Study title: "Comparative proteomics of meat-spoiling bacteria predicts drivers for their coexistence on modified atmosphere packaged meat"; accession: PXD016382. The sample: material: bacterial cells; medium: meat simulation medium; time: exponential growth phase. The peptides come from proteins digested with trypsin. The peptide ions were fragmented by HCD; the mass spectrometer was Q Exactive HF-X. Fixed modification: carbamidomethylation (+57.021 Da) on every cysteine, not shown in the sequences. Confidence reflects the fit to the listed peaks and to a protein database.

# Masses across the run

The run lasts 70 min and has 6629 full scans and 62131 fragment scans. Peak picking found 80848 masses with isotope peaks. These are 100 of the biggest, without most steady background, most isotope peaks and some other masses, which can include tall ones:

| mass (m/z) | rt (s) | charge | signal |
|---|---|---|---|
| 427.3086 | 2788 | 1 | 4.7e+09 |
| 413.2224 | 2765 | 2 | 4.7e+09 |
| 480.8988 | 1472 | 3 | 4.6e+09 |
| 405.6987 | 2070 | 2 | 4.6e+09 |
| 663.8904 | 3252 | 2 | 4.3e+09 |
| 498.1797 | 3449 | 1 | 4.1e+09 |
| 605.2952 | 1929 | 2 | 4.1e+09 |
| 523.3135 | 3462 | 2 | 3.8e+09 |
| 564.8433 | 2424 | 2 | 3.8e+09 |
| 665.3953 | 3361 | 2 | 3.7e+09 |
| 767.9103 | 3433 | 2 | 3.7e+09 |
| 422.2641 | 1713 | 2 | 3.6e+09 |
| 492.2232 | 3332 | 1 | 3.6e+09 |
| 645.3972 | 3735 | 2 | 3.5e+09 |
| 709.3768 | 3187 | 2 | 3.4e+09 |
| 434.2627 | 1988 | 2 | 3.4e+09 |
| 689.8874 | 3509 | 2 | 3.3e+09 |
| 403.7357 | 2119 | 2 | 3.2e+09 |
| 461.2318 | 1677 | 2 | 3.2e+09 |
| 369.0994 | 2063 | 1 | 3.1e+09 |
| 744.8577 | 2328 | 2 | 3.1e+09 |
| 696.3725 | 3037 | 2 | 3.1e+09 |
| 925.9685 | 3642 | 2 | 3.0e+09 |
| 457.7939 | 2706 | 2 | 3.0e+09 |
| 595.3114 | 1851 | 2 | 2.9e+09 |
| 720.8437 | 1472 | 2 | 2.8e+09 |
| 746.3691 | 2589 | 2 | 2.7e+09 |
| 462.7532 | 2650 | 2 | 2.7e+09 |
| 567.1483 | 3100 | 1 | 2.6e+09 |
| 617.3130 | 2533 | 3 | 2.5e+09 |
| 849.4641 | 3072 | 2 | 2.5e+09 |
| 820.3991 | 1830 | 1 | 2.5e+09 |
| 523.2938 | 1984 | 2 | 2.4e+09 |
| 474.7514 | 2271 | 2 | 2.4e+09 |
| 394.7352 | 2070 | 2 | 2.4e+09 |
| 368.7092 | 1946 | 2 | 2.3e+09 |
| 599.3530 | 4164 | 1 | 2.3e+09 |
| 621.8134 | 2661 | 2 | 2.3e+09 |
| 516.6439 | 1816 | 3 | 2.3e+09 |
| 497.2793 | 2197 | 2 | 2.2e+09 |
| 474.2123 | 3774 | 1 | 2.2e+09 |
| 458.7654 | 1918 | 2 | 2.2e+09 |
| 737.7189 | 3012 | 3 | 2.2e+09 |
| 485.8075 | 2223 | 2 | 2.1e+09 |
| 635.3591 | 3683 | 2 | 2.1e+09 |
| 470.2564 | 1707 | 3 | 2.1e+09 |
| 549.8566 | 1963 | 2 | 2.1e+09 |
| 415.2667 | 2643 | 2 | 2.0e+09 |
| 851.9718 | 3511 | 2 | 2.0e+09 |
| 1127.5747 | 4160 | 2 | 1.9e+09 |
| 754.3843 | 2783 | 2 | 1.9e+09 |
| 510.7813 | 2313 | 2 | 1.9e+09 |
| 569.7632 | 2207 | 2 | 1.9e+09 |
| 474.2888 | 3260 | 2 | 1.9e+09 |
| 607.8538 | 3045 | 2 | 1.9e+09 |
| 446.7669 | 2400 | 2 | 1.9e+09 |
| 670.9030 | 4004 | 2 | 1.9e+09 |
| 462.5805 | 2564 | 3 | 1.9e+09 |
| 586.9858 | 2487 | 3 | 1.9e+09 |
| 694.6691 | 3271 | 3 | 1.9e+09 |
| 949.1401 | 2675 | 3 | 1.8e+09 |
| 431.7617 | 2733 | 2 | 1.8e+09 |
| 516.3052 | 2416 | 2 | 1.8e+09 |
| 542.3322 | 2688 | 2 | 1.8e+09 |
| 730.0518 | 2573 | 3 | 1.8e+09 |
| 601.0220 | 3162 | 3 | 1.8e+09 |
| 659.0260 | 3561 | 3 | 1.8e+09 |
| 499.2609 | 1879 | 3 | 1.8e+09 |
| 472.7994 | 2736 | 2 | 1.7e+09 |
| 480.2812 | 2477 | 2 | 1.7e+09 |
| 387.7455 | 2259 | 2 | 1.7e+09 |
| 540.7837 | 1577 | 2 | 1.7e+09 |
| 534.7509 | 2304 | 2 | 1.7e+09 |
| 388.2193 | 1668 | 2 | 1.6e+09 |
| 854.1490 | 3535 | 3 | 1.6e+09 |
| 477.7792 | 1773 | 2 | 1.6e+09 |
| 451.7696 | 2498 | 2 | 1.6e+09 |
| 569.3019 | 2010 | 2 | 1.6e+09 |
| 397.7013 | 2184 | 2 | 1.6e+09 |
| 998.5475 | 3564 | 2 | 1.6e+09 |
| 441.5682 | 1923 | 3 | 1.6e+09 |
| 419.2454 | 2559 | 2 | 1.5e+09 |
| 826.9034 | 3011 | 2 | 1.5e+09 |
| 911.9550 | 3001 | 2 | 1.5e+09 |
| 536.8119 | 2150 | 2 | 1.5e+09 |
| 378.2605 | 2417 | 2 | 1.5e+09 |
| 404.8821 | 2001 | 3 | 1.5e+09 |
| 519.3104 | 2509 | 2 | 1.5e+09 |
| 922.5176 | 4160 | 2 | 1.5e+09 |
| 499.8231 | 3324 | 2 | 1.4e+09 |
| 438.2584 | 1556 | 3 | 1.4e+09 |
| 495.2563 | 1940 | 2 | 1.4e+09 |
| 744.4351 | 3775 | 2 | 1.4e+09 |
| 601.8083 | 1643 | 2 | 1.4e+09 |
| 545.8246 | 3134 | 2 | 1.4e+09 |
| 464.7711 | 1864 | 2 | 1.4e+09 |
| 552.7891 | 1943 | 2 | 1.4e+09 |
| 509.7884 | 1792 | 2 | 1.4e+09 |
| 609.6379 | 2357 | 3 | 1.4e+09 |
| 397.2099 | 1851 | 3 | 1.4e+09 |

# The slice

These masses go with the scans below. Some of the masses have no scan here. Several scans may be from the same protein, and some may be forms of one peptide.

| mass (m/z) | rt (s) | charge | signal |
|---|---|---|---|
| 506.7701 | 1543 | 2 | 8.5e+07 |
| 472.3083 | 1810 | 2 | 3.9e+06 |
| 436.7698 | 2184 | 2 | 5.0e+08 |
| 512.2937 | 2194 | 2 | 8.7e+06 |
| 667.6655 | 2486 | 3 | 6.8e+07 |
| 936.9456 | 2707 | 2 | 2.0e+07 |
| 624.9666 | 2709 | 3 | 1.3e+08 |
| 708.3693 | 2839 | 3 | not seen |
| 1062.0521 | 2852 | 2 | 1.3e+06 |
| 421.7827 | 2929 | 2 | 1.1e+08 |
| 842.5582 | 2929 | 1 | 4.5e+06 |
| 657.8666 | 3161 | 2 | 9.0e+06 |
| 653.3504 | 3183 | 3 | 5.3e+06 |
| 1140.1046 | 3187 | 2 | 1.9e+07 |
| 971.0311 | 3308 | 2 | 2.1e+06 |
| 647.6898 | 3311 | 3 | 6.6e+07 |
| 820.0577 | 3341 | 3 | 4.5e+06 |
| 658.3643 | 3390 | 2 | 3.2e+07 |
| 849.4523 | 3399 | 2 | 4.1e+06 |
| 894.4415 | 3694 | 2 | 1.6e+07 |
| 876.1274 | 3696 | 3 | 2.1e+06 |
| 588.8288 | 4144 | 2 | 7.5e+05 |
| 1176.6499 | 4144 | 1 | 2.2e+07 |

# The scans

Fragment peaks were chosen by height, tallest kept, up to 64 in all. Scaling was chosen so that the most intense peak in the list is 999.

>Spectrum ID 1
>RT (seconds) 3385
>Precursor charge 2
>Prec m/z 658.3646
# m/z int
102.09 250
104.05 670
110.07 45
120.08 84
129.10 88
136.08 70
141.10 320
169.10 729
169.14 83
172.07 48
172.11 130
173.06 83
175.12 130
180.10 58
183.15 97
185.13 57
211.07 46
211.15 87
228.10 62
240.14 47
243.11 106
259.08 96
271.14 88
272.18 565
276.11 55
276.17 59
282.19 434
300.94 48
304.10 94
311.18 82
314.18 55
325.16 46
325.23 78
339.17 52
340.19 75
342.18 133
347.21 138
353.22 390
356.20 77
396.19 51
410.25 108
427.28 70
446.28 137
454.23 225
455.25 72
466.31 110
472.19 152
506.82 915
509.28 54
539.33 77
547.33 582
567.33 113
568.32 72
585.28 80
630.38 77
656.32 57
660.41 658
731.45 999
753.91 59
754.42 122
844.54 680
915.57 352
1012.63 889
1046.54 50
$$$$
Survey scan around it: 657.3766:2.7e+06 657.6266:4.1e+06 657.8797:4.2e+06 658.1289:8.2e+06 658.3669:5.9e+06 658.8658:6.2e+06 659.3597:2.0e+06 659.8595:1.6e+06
Annotation:
104.05 → imm. M
141.10 → internal PA-CO
169.10 → internal PA
173.06 → b2
175.12 → y1
185.13 → internal AL
276.11 → a3
276.17 → y2
282.19 → internal PAL
304.10 → b3
347.21 → y3
353.22 → internal PALA
446.28 → y4
466.31 → internal PALAI
472.19 → b5
506.82 → y10++
547.33 → y5
585.28 → b6
656.32 → b7
660.41 → y6
731.45 → y7
844.54 → y8
915.57 → y9
1012.63 → y10
Likeliest peptide: N[+0.9840]GMPALAITVATR (confidence 0.98)

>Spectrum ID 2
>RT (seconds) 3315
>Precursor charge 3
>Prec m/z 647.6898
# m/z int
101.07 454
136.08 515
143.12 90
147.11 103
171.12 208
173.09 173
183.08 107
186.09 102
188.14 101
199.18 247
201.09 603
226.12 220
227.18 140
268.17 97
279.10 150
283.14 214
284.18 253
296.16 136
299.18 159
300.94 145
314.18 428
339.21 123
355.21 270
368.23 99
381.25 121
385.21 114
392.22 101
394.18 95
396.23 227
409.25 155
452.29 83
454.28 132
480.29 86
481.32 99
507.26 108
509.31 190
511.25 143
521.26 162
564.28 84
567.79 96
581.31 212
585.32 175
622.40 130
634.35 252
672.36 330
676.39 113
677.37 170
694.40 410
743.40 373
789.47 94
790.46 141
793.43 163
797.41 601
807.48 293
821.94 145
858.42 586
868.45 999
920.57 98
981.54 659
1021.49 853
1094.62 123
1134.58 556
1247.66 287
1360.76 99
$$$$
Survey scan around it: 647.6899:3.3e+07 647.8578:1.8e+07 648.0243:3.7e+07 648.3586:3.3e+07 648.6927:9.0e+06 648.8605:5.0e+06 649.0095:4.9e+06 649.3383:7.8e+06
Annotation:
101.07 → imm. Q
136.08 → imm. Y
143.12 → a2
147.11 → y1
171.12 → b2
186.09 → internal GQ
199.18 → internal II-CO
226.12 → internal PQ
227.18 → internal II
279.10 → internal YD
283.14 → internal QGP
284.18 → y2
299.18 → b3
339.21 → internal PQI
355.21 → y3
396.23 → internal GPQI
452.29 → internal PQII
454.28 → y4
511.25 → y9++
564.28 → b6-NH3
567.79 → y10++
581.31 → b6
585.32 → y5
672.36 → y6
676.39 → b7-H2O
677.37 → b7-NH3
694.40 → b7
743.40 → y7
789.47 → b8-H2O
790.46 → b8-NH3
793.43 → y14++
807.48 → b8
821.94 → y15++
858.42 → y8
920.57 → b9
1021.49 → y9
1134.58 → y10
1247.66 → y11
Likeliest peptide: LGQGPQIIIYDASMVAHK (confidence 0.99)

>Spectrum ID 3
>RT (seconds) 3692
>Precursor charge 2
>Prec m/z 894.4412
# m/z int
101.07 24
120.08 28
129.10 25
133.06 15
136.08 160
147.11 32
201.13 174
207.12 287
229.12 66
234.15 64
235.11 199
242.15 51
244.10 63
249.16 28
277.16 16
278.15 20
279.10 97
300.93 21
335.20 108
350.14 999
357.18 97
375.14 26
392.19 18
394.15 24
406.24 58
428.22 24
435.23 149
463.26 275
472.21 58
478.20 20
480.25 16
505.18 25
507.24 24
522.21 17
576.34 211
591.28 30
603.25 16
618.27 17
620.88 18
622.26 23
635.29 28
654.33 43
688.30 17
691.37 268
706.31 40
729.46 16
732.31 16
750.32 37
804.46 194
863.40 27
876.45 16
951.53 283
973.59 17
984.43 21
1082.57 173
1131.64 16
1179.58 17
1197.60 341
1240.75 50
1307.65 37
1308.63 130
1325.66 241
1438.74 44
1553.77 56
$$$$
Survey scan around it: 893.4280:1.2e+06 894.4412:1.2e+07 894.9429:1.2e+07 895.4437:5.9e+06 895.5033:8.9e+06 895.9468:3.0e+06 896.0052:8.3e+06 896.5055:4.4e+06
Annotation:
101.07 → imm. Q
120.08 → imm. F
129.10 → y1-H2O
136.08 → imm. Y
147.11 → y1
201.13 → internal DI-CO
207.12 → a2
229.12 → internal DI
234.15 → y2
235.11 → b2
242.15 → internal IQ
244.10 → internal QD
279.10 → internal YD
335.20 → y3
350.14 → b3
357.18 → internal DIQ
375.14 → internal QDM
392.19 → internal YDI
394.15 → internal DMF
406.24 → y4
463.26 → y5
472.21 → internal DIQD
507.24 → internal DMFI
522.21 → internal QDMF
576.34 → y6
591.28 → b5
654.33 → y12-H2O++
688.30 → b6-H2O
691.37 → y7
706.31 → b6
804.46 → y8
951.53 → y9
984.43 → b8
1082.57 → y10
1179.58 → y11-H2O
1197.60 → y11
1307.65 → y12-H2O
1308.63 → y12-NH3
1325.66 → y12
1438.74 → y13
1553.77 → y14
Likeliest peptide: AYDIQDMFIDIGATSK (confidence 0.99)

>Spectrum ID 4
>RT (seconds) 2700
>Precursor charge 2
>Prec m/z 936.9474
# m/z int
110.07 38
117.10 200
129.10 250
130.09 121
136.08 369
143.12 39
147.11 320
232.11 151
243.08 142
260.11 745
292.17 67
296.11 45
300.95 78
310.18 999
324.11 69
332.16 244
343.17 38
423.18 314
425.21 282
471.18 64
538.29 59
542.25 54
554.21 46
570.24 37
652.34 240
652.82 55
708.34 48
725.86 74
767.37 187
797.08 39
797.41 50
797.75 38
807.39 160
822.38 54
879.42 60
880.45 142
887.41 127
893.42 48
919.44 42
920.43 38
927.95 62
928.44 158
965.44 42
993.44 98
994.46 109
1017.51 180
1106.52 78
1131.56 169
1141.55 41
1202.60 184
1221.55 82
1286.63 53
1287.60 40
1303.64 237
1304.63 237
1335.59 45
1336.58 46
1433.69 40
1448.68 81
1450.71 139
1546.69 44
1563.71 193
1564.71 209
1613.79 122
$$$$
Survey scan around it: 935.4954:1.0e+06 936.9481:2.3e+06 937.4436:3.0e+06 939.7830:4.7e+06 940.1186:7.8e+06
Annotation:
110.07 → imm. H
129.10 → y1-H2O
130.09 → y1-NH3
136.08 → imm. Y
147.11 → y1
232.11 → a2
260.11 → b2
292.17 → y2-H2O
296.11 → internal CY-CO
310.18 → y2
324.11 → internal CY
343.17 → internal IDN
423.18 → b3
425.21 → y3
471.18 → internal CYF
538.29 → y4
542.25 → a4
570.24 → b4
652.34 → y5
725.86 → y12++
767.37 → y6
807.39 → y13++
880.45 → y7
887.41 → y14++
927.95 → precursor-H2O++
928.44 → precursor-NH3++
965.44 → a8
993.44 → b8
1017.51 → y8
1106.52 → b9
1131.56 → y9
1202.60 → y10
1221.55 → b10
1286.63 → y11-NH3
1303.64 → y11
1335.59 → b11
1433.69 → y12-NH3
1448.68 → b12
1450.71 → y12
1546.69 → b13-NH3
1563.71 → b13
1564.71 → b13 M+1
1613.79 → y13
Likeliest peptide: VCYFTANHIDNIDYK (confidence 0.99)

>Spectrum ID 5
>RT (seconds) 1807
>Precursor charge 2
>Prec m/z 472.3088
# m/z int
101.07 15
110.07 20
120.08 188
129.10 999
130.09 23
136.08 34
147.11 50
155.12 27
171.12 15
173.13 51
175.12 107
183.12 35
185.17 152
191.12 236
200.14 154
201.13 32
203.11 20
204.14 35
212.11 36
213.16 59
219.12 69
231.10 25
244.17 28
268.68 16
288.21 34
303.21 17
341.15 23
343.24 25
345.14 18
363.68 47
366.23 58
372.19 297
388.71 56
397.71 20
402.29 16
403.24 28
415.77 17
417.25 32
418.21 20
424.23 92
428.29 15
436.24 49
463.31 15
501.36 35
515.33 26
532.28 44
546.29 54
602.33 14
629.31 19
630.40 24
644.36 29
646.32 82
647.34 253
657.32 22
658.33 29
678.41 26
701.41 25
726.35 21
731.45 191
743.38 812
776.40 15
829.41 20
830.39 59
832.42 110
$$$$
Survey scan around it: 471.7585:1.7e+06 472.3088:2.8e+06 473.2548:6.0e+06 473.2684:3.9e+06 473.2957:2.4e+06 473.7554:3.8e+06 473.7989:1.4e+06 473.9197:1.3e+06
Annotation:
175.12 → y1
185.17 → a2
213.16 → b2
366.23 → y6++
402.29 → y3
415.77 → y7++
501.36 → y4
630.40 → y5
731.45 → y6
Likeliest peptide: LVTEVVKR (confidence 0.90)

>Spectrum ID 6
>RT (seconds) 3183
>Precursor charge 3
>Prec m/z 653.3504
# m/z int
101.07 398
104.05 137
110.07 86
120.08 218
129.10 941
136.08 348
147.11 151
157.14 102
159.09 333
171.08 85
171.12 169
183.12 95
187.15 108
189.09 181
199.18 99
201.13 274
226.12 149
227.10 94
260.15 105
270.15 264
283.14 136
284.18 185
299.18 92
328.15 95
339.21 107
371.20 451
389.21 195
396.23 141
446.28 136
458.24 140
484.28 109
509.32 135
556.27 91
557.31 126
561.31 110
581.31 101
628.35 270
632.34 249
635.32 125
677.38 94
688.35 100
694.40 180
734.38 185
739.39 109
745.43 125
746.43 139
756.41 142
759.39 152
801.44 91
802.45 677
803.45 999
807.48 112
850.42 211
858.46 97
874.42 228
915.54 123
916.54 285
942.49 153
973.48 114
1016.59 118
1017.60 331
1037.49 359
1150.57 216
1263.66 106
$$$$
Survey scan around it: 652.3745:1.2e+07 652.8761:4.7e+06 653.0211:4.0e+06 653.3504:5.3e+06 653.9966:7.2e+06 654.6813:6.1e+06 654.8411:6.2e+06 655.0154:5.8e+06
Annotation:
101.07 → imm. Q
104.05 → imm. M
110.07 → imm. H
129.10 → y1-H2O
136.08 → imm. Y
147.11 → y1
171.12 → b2
283.14 → internal QGP
284.18 → y2
299.18 → b3
339.21 → internal PQI
371.20 → y7-H2O++
396.23 → internal GPQI
581.31 → b6
677.38 → b7-NH3
688.35 → y6
694.40 → b7
759.39 → y7
801.44 → y14++
807.48 → b8
874.42 → y8
973.48 → y9-CH4SO
1037.49 → y9
1150.57 → y10
1263.66 → y11
Likeliest peptide: LGQGPQIIIYDASM[+15.9949]VAHK as its M+1 isotope (confidence 0.85); or none of these (confidence 0.15)
Probably co-isolated: STVTIGLADALSR/2 at m/z 652.38, with b2 189.09, b4 389.21, y4 446.28, y5 561.31, y6 632.34, y7 745.43, y8 802.45, y9 915.54, y10 1016.59

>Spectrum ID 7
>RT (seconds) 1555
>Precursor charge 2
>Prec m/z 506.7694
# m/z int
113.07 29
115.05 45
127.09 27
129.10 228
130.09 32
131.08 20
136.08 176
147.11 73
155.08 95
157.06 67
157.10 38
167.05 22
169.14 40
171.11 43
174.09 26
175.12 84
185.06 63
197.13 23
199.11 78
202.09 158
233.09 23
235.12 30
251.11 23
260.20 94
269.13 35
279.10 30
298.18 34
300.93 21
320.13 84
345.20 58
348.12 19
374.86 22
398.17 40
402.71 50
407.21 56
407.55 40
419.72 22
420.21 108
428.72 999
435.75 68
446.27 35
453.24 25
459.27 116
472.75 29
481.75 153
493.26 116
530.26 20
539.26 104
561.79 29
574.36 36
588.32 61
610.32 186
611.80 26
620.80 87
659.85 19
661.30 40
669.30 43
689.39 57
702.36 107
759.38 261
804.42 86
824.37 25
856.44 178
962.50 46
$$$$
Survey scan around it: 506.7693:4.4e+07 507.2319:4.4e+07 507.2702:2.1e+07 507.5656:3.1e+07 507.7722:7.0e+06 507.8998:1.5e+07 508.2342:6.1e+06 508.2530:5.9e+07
Annotation:
127.09 → internal PG-CO
129.10 → a2
155.08 → internal PG
157.10 → b2
169.14 → internal VP-CO
175.12 → y1
197.13 → internal VP
269.13 → internal PGN
398.17 → internal PGNE
419.72 → y8-H2O++
420.21 → y8-NH3++
428.72 → y8++
459.27 → y4
588.32 → y5
702.36 → y6
759.38 → y7
856.44 → y8
Likeliest peptide: GVPGNEGQVR (confidence 0.99)

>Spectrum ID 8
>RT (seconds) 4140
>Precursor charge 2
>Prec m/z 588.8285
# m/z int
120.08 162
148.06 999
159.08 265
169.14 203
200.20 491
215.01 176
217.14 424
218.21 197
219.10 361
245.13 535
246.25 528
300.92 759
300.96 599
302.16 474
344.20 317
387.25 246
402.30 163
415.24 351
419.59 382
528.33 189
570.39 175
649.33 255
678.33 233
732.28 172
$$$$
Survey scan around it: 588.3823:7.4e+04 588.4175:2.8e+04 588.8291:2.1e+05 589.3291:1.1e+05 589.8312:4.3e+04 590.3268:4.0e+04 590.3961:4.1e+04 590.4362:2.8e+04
Annotation:
120.08 → imm. F
148.06 → y1
159.08 → internal SA
217.14 → a2
219.10 → y2
245.13 → b2
302.16 → b3
344.20 → internal PFV
387.25 → a4
415.24 → b4
528.33 → b5
649.33 → y6
Likeliest peptide: IMGLLPFVSAE (confidence 0.99)

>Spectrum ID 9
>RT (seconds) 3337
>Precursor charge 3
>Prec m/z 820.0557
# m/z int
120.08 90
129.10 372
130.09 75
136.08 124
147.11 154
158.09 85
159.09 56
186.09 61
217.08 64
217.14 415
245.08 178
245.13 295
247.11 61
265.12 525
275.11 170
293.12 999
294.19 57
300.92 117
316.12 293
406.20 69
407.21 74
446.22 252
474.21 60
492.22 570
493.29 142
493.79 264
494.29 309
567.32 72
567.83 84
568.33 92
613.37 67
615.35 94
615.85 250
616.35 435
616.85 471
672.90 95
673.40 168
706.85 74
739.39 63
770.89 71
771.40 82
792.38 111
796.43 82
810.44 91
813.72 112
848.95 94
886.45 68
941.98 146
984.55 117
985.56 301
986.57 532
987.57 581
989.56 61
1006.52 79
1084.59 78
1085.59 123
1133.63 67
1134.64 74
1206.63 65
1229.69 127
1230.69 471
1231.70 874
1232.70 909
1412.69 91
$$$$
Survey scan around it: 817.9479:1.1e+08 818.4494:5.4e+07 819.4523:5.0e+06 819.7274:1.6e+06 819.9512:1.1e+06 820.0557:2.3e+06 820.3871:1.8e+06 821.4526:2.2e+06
Annotation:
120.08 → imm. F
129.10 → y1-H2O
130.09 → y1-NH3
136.08 → imm. Y
147.11 → y1
159.09 → imm. W
217.08 → a2
245.08 → b2
294.19 → y2
316.12 → b3
406.20 → y3-NH3
706.85 → y12++
770.89 → y13++
771.40 → y13++ M+1
796.43 → y6
848.95 → y15++
941.98 → y16++
1006.52 → y17++
1412.69 → y12
Likeliest peptide: DEAMEWGVKPGDM[+15.9949]VTPYIEFK (confidence 0.90)

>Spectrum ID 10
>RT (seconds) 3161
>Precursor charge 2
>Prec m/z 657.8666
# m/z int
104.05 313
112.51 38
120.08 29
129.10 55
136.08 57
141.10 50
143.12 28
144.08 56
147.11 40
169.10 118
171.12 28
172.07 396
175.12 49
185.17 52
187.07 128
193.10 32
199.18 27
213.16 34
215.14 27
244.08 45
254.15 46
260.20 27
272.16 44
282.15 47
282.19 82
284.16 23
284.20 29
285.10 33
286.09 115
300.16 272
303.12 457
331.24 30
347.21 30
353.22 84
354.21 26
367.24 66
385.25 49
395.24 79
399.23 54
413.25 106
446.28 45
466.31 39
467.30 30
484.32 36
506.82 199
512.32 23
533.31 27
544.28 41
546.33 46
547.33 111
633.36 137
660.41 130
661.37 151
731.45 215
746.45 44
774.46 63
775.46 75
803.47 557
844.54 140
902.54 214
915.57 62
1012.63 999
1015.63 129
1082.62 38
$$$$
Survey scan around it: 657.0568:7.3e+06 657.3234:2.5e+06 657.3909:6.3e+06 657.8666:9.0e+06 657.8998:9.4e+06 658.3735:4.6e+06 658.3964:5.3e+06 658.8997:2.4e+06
Compared with scan 1, this peptide measures about 1.00 Da lighter. Shared peaks include scan 1's y4, y5, y6, y7, y8, y9, y10 and y10++.
Annotation:
104.05 → imm. M
141.10 → internal PA-CO
143.12 → internal VA-CO
144.08 → a2
169.10 → internal PA
171.12 → internal VA
172.07 → b2
175.12 → y1
215.14 → internal IT
254.15 → internal TVA-H2O
272.16 → internal TVA
282.19 → internal PAL
285.10 → b3-H2O
286.09 → b3-NH3
303.12 → b3
347.21 → y3
353.22 → internal PALA
385.25 → internal AITV
446.28 → y4
466.31 → internal PALAI
506.82 → y10++
547.33 → y5
660.41 → y6
731.45 → y7
844.54 → y8
915.57 → y9
1012.63 → y10
Likeliest peptide: NGMPALAITVATR (confidence 0.90)
Probably co-isolated: EGILVGISSGAAIK/2 at m/z 657.89, with y1 147.11, b2 187.07, y2 260.20, b3 300.16, y3 331.24, b4 413.25, b5 512.32, y6 546.33, y7 633.36, y8 746.45, y9 803.47, y10 902.54, y11 1015.63

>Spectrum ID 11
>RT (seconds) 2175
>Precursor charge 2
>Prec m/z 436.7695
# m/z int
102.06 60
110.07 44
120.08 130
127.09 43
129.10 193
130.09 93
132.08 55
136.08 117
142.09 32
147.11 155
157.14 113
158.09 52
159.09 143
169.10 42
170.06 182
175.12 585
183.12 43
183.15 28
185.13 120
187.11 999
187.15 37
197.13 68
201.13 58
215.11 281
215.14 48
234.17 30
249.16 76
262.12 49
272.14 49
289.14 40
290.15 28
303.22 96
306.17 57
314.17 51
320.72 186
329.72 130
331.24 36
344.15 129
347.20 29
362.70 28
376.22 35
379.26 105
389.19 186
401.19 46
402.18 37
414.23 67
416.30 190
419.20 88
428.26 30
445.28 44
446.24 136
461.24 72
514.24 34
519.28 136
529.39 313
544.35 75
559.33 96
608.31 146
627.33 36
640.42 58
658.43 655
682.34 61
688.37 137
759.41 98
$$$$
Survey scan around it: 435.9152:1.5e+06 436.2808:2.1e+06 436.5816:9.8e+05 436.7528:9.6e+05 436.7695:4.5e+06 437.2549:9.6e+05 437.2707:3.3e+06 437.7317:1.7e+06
Annotation:
102.06 → imm. E
158.09 → y1-NH3
175.12 → y1
187.11 → a2
215.11 → b2
303.22 → y2
320.72 → y5-H2O++
329.72 → y5++
344.15 → b3
379.26 → y6++
416.30 → y3
428.26 → precursor-NH3++
529.39 → y4
640.42 → y5-H2O
658.43 → y5
Likeliest peptide: DVELLKR (confidence 0.99)
Probably co-isolated: LAEIGVDR/2 at m/z 436.75, with b2 185.13, y2 290.15, b3 314.17, y4 446.24, y5 559.33, y6 688.37, y7 759.41

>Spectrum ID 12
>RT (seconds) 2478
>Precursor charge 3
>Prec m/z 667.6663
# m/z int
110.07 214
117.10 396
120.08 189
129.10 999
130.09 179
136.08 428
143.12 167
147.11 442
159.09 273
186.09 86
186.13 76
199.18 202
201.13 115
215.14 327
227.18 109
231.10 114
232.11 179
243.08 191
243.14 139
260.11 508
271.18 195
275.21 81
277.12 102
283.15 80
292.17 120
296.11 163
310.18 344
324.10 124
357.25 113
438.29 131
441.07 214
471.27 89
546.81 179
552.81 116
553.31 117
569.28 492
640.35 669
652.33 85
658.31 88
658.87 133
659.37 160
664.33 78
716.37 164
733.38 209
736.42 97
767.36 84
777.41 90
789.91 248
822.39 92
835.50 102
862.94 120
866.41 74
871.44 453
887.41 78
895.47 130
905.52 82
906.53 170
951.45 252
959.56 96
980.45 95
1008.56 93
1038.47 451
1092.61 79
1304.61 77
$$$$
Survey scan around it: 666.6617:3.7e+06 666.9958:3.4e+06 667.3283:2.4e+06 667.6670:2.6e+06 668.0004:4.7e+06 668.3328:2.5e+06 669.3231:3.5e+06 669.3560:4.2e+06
Annotation: no assignments
Likeliest peptide: no peptide assigned

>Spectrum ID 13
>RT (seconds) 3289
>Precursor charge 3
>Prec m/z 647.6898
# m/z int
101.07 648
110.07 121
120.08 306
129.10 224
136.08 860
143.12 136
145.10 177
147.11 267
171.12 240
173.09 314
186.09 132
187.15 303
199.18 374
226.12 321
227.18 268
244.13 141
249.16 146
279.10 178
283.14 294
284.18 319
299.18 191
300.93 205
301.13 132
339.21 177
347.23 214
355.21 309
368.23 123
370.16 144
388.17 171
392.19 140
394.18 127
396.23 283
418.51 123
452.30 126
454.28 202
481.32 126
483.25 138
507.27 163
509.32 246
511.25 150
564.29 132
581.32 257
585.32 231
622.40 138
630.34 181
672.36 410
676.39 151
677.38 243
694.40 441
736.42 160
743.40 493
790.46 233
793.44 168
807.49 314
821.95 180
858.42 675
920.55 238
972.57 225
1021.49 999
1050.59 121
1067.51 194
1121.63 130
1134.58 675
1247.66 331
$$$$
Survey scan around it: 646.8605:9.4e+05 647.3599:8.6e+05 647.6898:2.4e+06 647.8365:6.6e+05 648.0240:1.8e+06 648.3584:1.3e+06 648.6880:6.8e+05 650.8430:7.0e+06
Same precursor as scan 2 and at about the same time. Recurring here: scan 2's y7, y8, y9, y9++, y10, y11, y14++ and y15++.
Annotation:
101.07 → imm. Q
110.07 → imm. H
129.10 → y1-H2O
136.08 → imm. Y
143.12 → a2
147.11 → y1
171.12 → b2
186.09 → internal GQ
199.18 → internal II-CO
226.12 → internal PQ
227.18 → internal II
279.10 → internal YD
283.14 → internal QGP
284.18 → y2
299.18 → b3
339.21 → internal PQI
355.21 → y3
392.19 → internal IYD
396.23 → internal GPQI
452.30 → internal PQII
454.28 → y4
511.25 → y9++
564.29 → b6-NH3
581.32 → b6
585.32 → y5
672.36 → y6
676.39 → b7-H2O
694.40 → b7
743.40 → y7
790.46 → b8-NH3
793.44 → y14++
807.49 → b8
821.95 → y15++
858.42 → y8
1021.49 → y9
1134.58 → y10
1247.66 → y11
Likeliest peptide: LGQGPQIIIYDASMVAHK (confidence 0.99)

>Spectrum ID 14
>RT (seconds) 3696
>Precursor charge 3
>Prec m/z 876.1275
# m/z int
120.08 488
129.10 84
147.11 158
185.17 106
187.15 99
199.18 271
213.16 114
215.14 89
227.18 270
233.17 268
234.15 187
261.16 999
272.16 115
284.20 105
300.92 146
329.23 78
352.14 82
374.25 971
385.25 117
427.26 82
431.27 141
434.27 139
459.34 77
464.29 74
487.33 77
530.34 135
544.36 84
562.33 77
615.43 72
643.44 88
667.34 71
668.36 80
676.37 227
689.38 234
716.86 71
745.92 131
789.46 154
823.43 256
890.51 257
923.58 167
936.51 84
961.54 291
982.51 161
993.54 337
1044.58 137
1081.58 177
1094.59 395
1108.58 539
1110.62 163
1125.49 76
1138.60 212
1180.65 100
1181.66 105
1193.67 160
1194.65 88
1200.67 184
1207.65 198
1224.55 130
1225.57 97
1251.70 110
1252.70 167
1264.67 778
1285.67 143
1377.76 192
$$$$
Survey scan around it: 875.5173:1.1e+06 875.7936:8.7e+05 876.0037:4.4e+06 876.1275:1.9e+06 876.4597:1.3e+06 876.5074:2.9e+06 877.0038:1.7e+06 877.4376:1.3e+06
Annotation:
120.08 → imm. F
129.10 → y1-H2O
147.11 → y1
185.17 → a2
213.16 → b2
272.16 → internal TGI
352.14 → internal GFM[+15.9949]
431.27 → b4
464.29 → y4
716.86 → b13++
823.43 → y7
936.51 → y8
982.51 → b9
993.54 → y9
1081.58 → b10
1094.59 → y10
1138.60 → b11
1193.67 → y11
1285.67 → b12
Likeliest peptide: VLFAGHLDEVGFM[+15.9949]VTGITEEGFLK as its M+1 isotope (confidence 0.99)

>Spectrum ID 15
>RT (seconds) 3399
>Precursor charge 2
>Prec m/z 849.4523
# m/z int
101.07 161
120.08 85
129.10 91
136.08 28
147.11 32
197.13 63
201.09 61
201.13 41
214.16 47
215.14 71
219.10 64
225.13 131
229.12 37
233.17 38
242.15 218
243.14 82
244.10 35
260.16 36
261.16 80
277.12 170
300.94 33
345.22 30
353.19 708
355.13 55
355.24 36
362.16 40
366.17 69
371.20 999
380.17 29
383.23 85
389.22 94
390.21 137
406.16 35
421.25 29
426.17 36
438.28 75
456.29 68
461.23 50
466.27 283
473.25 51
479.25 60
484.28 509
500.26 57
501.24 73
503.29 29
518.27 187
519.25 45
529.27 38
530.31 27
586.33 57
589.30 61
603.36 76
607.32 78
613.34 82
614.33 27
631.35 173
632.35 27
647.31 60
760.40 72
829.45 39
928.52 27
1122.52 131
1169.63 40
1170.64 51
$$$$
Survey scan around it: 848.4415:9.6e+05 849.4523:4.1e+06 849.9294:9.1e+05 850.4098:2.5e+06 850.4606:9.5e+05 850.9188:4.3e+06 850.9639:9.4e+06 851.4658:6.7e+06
Annotation: no assignments
Likeliest peptide: unassigned

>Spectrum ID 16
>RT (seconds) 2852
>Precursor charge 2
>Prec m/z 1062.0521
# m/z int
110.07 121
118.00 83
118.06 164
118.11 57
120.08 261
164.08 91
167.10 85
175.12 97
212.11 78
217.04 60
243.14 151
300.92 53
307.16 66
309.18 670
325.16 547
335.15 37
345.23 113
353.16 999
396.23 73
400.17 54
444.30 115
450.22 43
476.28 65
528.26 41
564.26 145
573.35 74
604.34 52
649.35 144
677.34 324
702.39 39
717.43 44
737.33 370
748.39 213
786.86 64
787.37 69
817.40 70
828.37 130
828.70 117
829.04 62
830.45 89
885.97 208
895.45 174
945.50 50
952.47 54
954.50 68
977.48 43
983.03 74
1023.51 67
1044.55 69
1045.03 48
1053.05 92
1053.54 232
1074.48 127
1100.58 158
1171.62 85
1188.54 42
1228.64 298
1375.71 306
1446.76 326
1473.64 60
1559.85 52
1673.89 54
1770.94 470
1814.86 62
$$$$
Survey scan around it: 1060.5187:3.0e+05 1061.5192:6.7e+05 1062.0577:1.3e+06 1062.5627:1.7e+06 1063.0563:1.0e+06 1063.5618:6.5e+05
Annotation:
110.07 → imm. H
120.08 → imm. F
175.12 → y1
212.11 → internal PN
325.16 → a4
335.15 → b4-H2O
345.23 → y3
353.16 → b4
396.23 → internal PNIA
444.30 → y4
450.22 → b5
564.26 → b6
573.35 → y5
649.35 → a7
677.34 → b7
702.39 → y6
748.39 → b8
830.45 → y7
885.97 → y17++
895.45 → b9
945.50 → y18-H2O++
952.47 → b10
954.50 → y18++
1023.51 → b11
1053.05 → precursor-H2O++
1053.54 → precursor-NH3++
1100.58 → y10
1171.62 → y11
1228.64 → y12
1375.71 → y13
1446.76 → y14
1559.85 → y15
1673.89 → y16
1770.94 → y17
Likeliest peptide: ASGHPNIAFGAGNVQEEVGLR (confidence 0.99)

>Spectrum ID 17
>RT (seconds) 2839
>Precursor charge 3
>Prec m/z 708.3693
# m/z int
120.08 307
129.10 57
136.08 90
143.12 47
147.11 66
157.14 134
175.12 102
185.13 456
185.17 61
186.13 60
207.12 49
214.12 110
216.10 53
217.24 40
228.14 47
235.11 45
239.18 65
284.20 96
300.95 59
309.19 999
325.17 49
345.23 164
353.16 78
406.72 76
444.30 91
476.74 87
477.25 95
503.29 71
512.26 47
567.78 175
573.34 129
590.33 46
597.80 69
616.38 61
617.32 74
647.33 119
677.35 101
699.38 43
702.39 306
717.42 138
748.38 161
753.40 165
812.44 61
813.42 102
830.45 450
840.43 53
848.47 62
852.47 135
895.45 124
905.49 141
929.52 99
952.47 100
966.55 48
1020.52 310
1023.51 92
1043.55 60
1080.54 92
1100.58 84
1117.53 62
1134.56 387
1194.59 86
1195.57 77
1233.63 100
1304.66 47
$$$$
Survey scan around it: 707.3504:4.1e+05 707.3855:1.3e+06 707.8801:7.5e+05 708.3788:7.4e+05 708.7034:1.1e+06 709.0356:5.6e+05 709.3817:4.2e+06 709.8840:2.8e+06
Same neutral mass as scan 16, in a different charge state and at about the same time. Recurring here: scan 16's b11, y1, y3, y4, y5, y6, y7 and y10.
Annotation:
120.08 → imm. F
175.12 → y1
216.10 → b3
345.23 → y3
353.16 → b4
406.72 → y7-H2O++
444.30 → y4
476.74 → b10++
477.25 → b10++ M+1
512.26 → b11++
573.34 → y5
597.80 → b13++
647.33 → b14++
677.35 → b7
702.39 → y6
748.38 → b8
812.44 → y7-H2O
813.42 → y7-NH3
830.45 → y7
895.45 → b9
929.52 → y8
952.47 → b10
1023.51 → b11
1043.55 → y9
1080.54 → b12
1100.58 → y10
1194.59 → b13
Likeliest peptide: ASGHPNIAFGAGNVQEEVGLR (confidence 0.99)

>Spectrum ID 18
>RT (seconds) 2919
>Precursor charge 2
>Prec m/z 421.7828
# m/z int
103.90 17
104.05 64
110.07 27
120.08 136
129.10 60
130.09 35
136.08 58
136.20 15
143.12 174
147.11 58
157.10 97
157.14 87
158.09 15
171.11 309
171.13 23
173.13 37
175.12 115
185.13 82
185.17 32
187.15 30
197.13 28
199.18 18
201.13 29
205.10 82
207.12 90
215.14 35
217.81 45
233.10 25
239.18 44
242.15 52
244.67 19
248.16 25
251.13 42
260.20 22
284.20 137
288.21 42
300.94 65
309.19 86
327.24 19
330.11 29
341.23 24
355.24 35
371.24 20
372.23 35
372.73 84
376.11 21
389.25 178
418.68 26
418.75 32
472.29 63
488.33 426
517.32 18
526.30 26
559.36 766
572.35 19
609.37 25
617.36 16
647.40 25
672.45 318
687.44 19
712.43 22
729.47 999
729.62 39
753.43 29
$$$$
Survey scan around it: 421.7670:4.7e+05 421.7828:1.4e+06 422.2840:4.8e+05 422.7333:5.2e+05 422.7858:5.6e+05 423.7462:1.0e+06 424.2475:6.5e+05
Annotation:
143.12 → a2
157.14 → internal LA-CO
158.09 → y1-NH3
171.11 → b2
173.13 → internal VT-CO
175.12 → y1
185.13 → internal LA
187.15 → internal TL-CO
197.13 → internal TL-H2O
201.13 → internal VT
215.14 → internal TL
242.15 → internal GLA
244.67 → y4++
284.20 → b3
288.21 → y2
327.24 → a4
341.23 → internal GLAV
355.24 → b4
372.23 → y3-NH3
389.25 → y3
488.33 → y4
559.36 → y5
672.45 → y6
729.47 → y7
Likeliest peptide: IGLAVTLR (confidence 0.99)

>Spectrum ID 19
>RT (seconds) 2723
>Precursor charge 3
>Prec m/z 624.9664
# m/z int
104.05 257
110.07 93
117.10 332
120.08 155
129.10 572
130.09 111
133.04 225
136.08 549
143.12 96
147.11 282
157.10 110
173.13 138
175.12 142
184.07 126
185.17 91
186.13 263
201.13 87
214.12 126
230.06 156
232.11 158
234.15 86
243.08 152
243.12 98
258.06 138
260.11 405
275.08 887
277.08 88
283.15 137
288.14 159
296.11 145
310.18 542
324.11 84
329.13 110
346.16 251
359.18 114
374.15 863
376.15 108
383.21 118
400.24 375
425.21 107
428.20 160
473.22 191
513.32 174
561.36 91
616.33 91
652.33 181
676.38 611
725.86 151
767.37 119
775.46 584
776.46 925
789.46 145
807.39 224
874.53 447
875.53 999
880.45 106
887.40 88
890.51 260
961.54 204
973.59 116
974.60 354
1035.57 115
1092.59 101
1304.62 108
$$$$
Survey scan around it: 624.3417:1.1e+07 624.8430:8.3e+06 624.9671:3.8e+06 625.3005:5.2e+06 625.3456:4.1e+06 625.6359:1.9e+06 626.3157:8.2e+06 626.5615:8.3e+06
Same neutral mass as scan 4, at another charge and at about the same time. Recurring here: that scan's y1, y2, y3, y6, y7, y12++, y13++ and y14++.
Annotation:
110.07 → imm. H
120.08 → imm. F
129.10 → y1-H2O
130.09 → y1-NH3
133.04 → imm. C(cam)
136.08 → imm. Y
147.11 → y1
232.11 → a2
260.11 → b2
310.18 → y2
425.21 → y3
725.86 → y12++
767.37 → y6
807.39 → y13++
880.45 → y7
887.40 → y14++
Likeliest peptide: VCYFTANHIDNIDYK (confidence 0.99)

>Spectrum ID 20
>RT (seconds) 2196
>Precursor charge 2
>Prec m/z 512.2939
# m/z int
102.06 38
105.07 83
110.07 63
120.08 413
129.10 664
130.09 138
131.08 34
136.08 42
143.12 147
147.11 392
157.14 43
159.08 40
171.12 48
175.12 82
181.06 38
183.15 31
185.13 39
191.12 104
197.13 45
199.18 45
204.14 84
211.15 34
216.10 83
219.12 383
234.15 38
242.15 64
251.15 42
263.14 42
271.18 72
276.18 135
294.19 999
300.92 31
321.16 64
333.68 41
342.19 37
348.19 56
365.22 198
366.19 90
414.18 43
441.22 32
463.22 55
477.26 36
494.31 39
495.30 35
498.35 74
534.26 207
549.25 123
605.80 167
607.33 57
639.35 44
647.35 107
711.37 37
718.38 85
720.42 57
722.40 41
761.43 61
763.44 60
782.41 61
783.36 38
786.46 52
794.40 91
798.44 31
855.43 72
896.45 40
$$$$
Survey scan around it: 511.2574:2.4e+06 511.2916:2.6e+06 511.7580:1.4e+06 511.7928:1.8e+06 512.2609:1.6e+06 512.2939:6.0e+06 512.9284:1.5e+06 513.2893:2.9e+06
Annotation: no assignments
Likeliest peptide: no reliable match

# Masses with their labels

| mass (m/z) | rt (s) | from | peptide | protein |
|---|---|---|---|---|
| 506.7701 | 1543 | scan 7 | GVPGNEGQVR | M42 family metallopeptidase (A0AAW9JV50) |
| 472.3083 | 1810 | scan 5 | LVTEVVKR | M42 family metallopeptidase (A0AAW9JV50) |
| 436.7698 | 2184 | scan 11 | DVELLKR | rpsR |
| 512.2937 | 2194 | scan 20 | no label | - |
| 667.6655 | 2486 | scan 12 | no label | - |
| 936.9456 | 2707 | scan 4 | VCYFTANHIDNIDYK | rpsR |
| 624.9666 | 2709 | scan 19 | VCYFTANHIDNIDYK | rpsR |
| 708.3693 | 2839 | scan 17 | ASGHPNIAFGAGNVQEEVGLR | M42 family metallopeptidase (A0AAW9JV50) |
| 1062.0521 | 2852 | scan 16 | ASGHPNIAFGAGNVQEEVGLR | M42 family metallopeptidase (A0AAW9JV50) |
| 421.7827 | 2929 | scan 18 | IGLAVTLR | M42 family metallopeptidase (A0AAW9JV50) |
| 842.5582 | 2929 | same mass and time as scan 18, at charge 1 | IGLAVTLR | M42 family metallopeptidase (A0AAW9JV50) |
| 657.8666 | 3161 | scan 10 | NGMPALAITVATR | M42 family metallopeptidase (A0AAW9JV50) |
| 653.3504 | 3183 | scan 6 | LGQGPQIIIYDASM[+15.9949]VAHK as its M+1 isotope | M42 family metallopeptidase (A0AAW9JV50) |
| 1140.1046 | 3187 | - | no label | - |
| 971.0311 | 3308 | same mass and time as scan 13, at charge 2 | LGQGPQIIIYDASMVAHK | M42 family metallopeptidase (A0AAW9JV50) |
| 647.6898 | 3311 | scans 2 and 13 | LGQGPQIIIYDASMVAHK | M42 family metallopeptidase (A0AAW9JV50) |
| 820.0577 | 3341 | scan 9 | DEAMEWGVKPGDM[+15.9949]VTPYIEFK | M42 family metallopeptidase (A0AAW9JV50) |
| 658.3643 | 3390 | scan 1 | N[+0.9840]GMPALAITVATR | M42 family metallopeptidase (A0AAW9JV50) |
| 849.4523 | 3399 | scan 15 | no label | - |
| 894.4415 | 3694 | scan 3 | AYDIQDMFIDIGATSK | M42 family metallopeptidase (A0AAW9JV50) |
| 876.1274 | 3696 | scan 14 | VLFAGHLDEVGFM[+15.9949]VTGITEEGFLK as its M+1 isotope | M42 family metallopeptidase (A0AAW9JV50) |
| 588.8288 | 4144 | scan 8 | IMGLLPFVSAE | rpsR |
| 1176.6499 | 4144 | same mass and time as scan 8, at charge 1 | IMGLLPFVSAE | rpsR |

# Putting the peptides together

- Scans 1, 2, 3, 5, 6, 7, 9, 10, 13, 14, 16, 17 and 18: 9 peptides of M42 family metallopeptidase (RAK27_07355, A0AAW9JV50). These scans cover residues 17-26, 61-84, 131-167, 184-191, 198-218, 255-272, 309-321 and 341-348 of its 360 residues.
- Scans 4, 8, 11 and 19: 3 peptides of Small ribosomal subunit protein bS18 (rpsR, A0AAW9K6A3). These scans cover residues 14-35 and 68-78 of its 78 residues.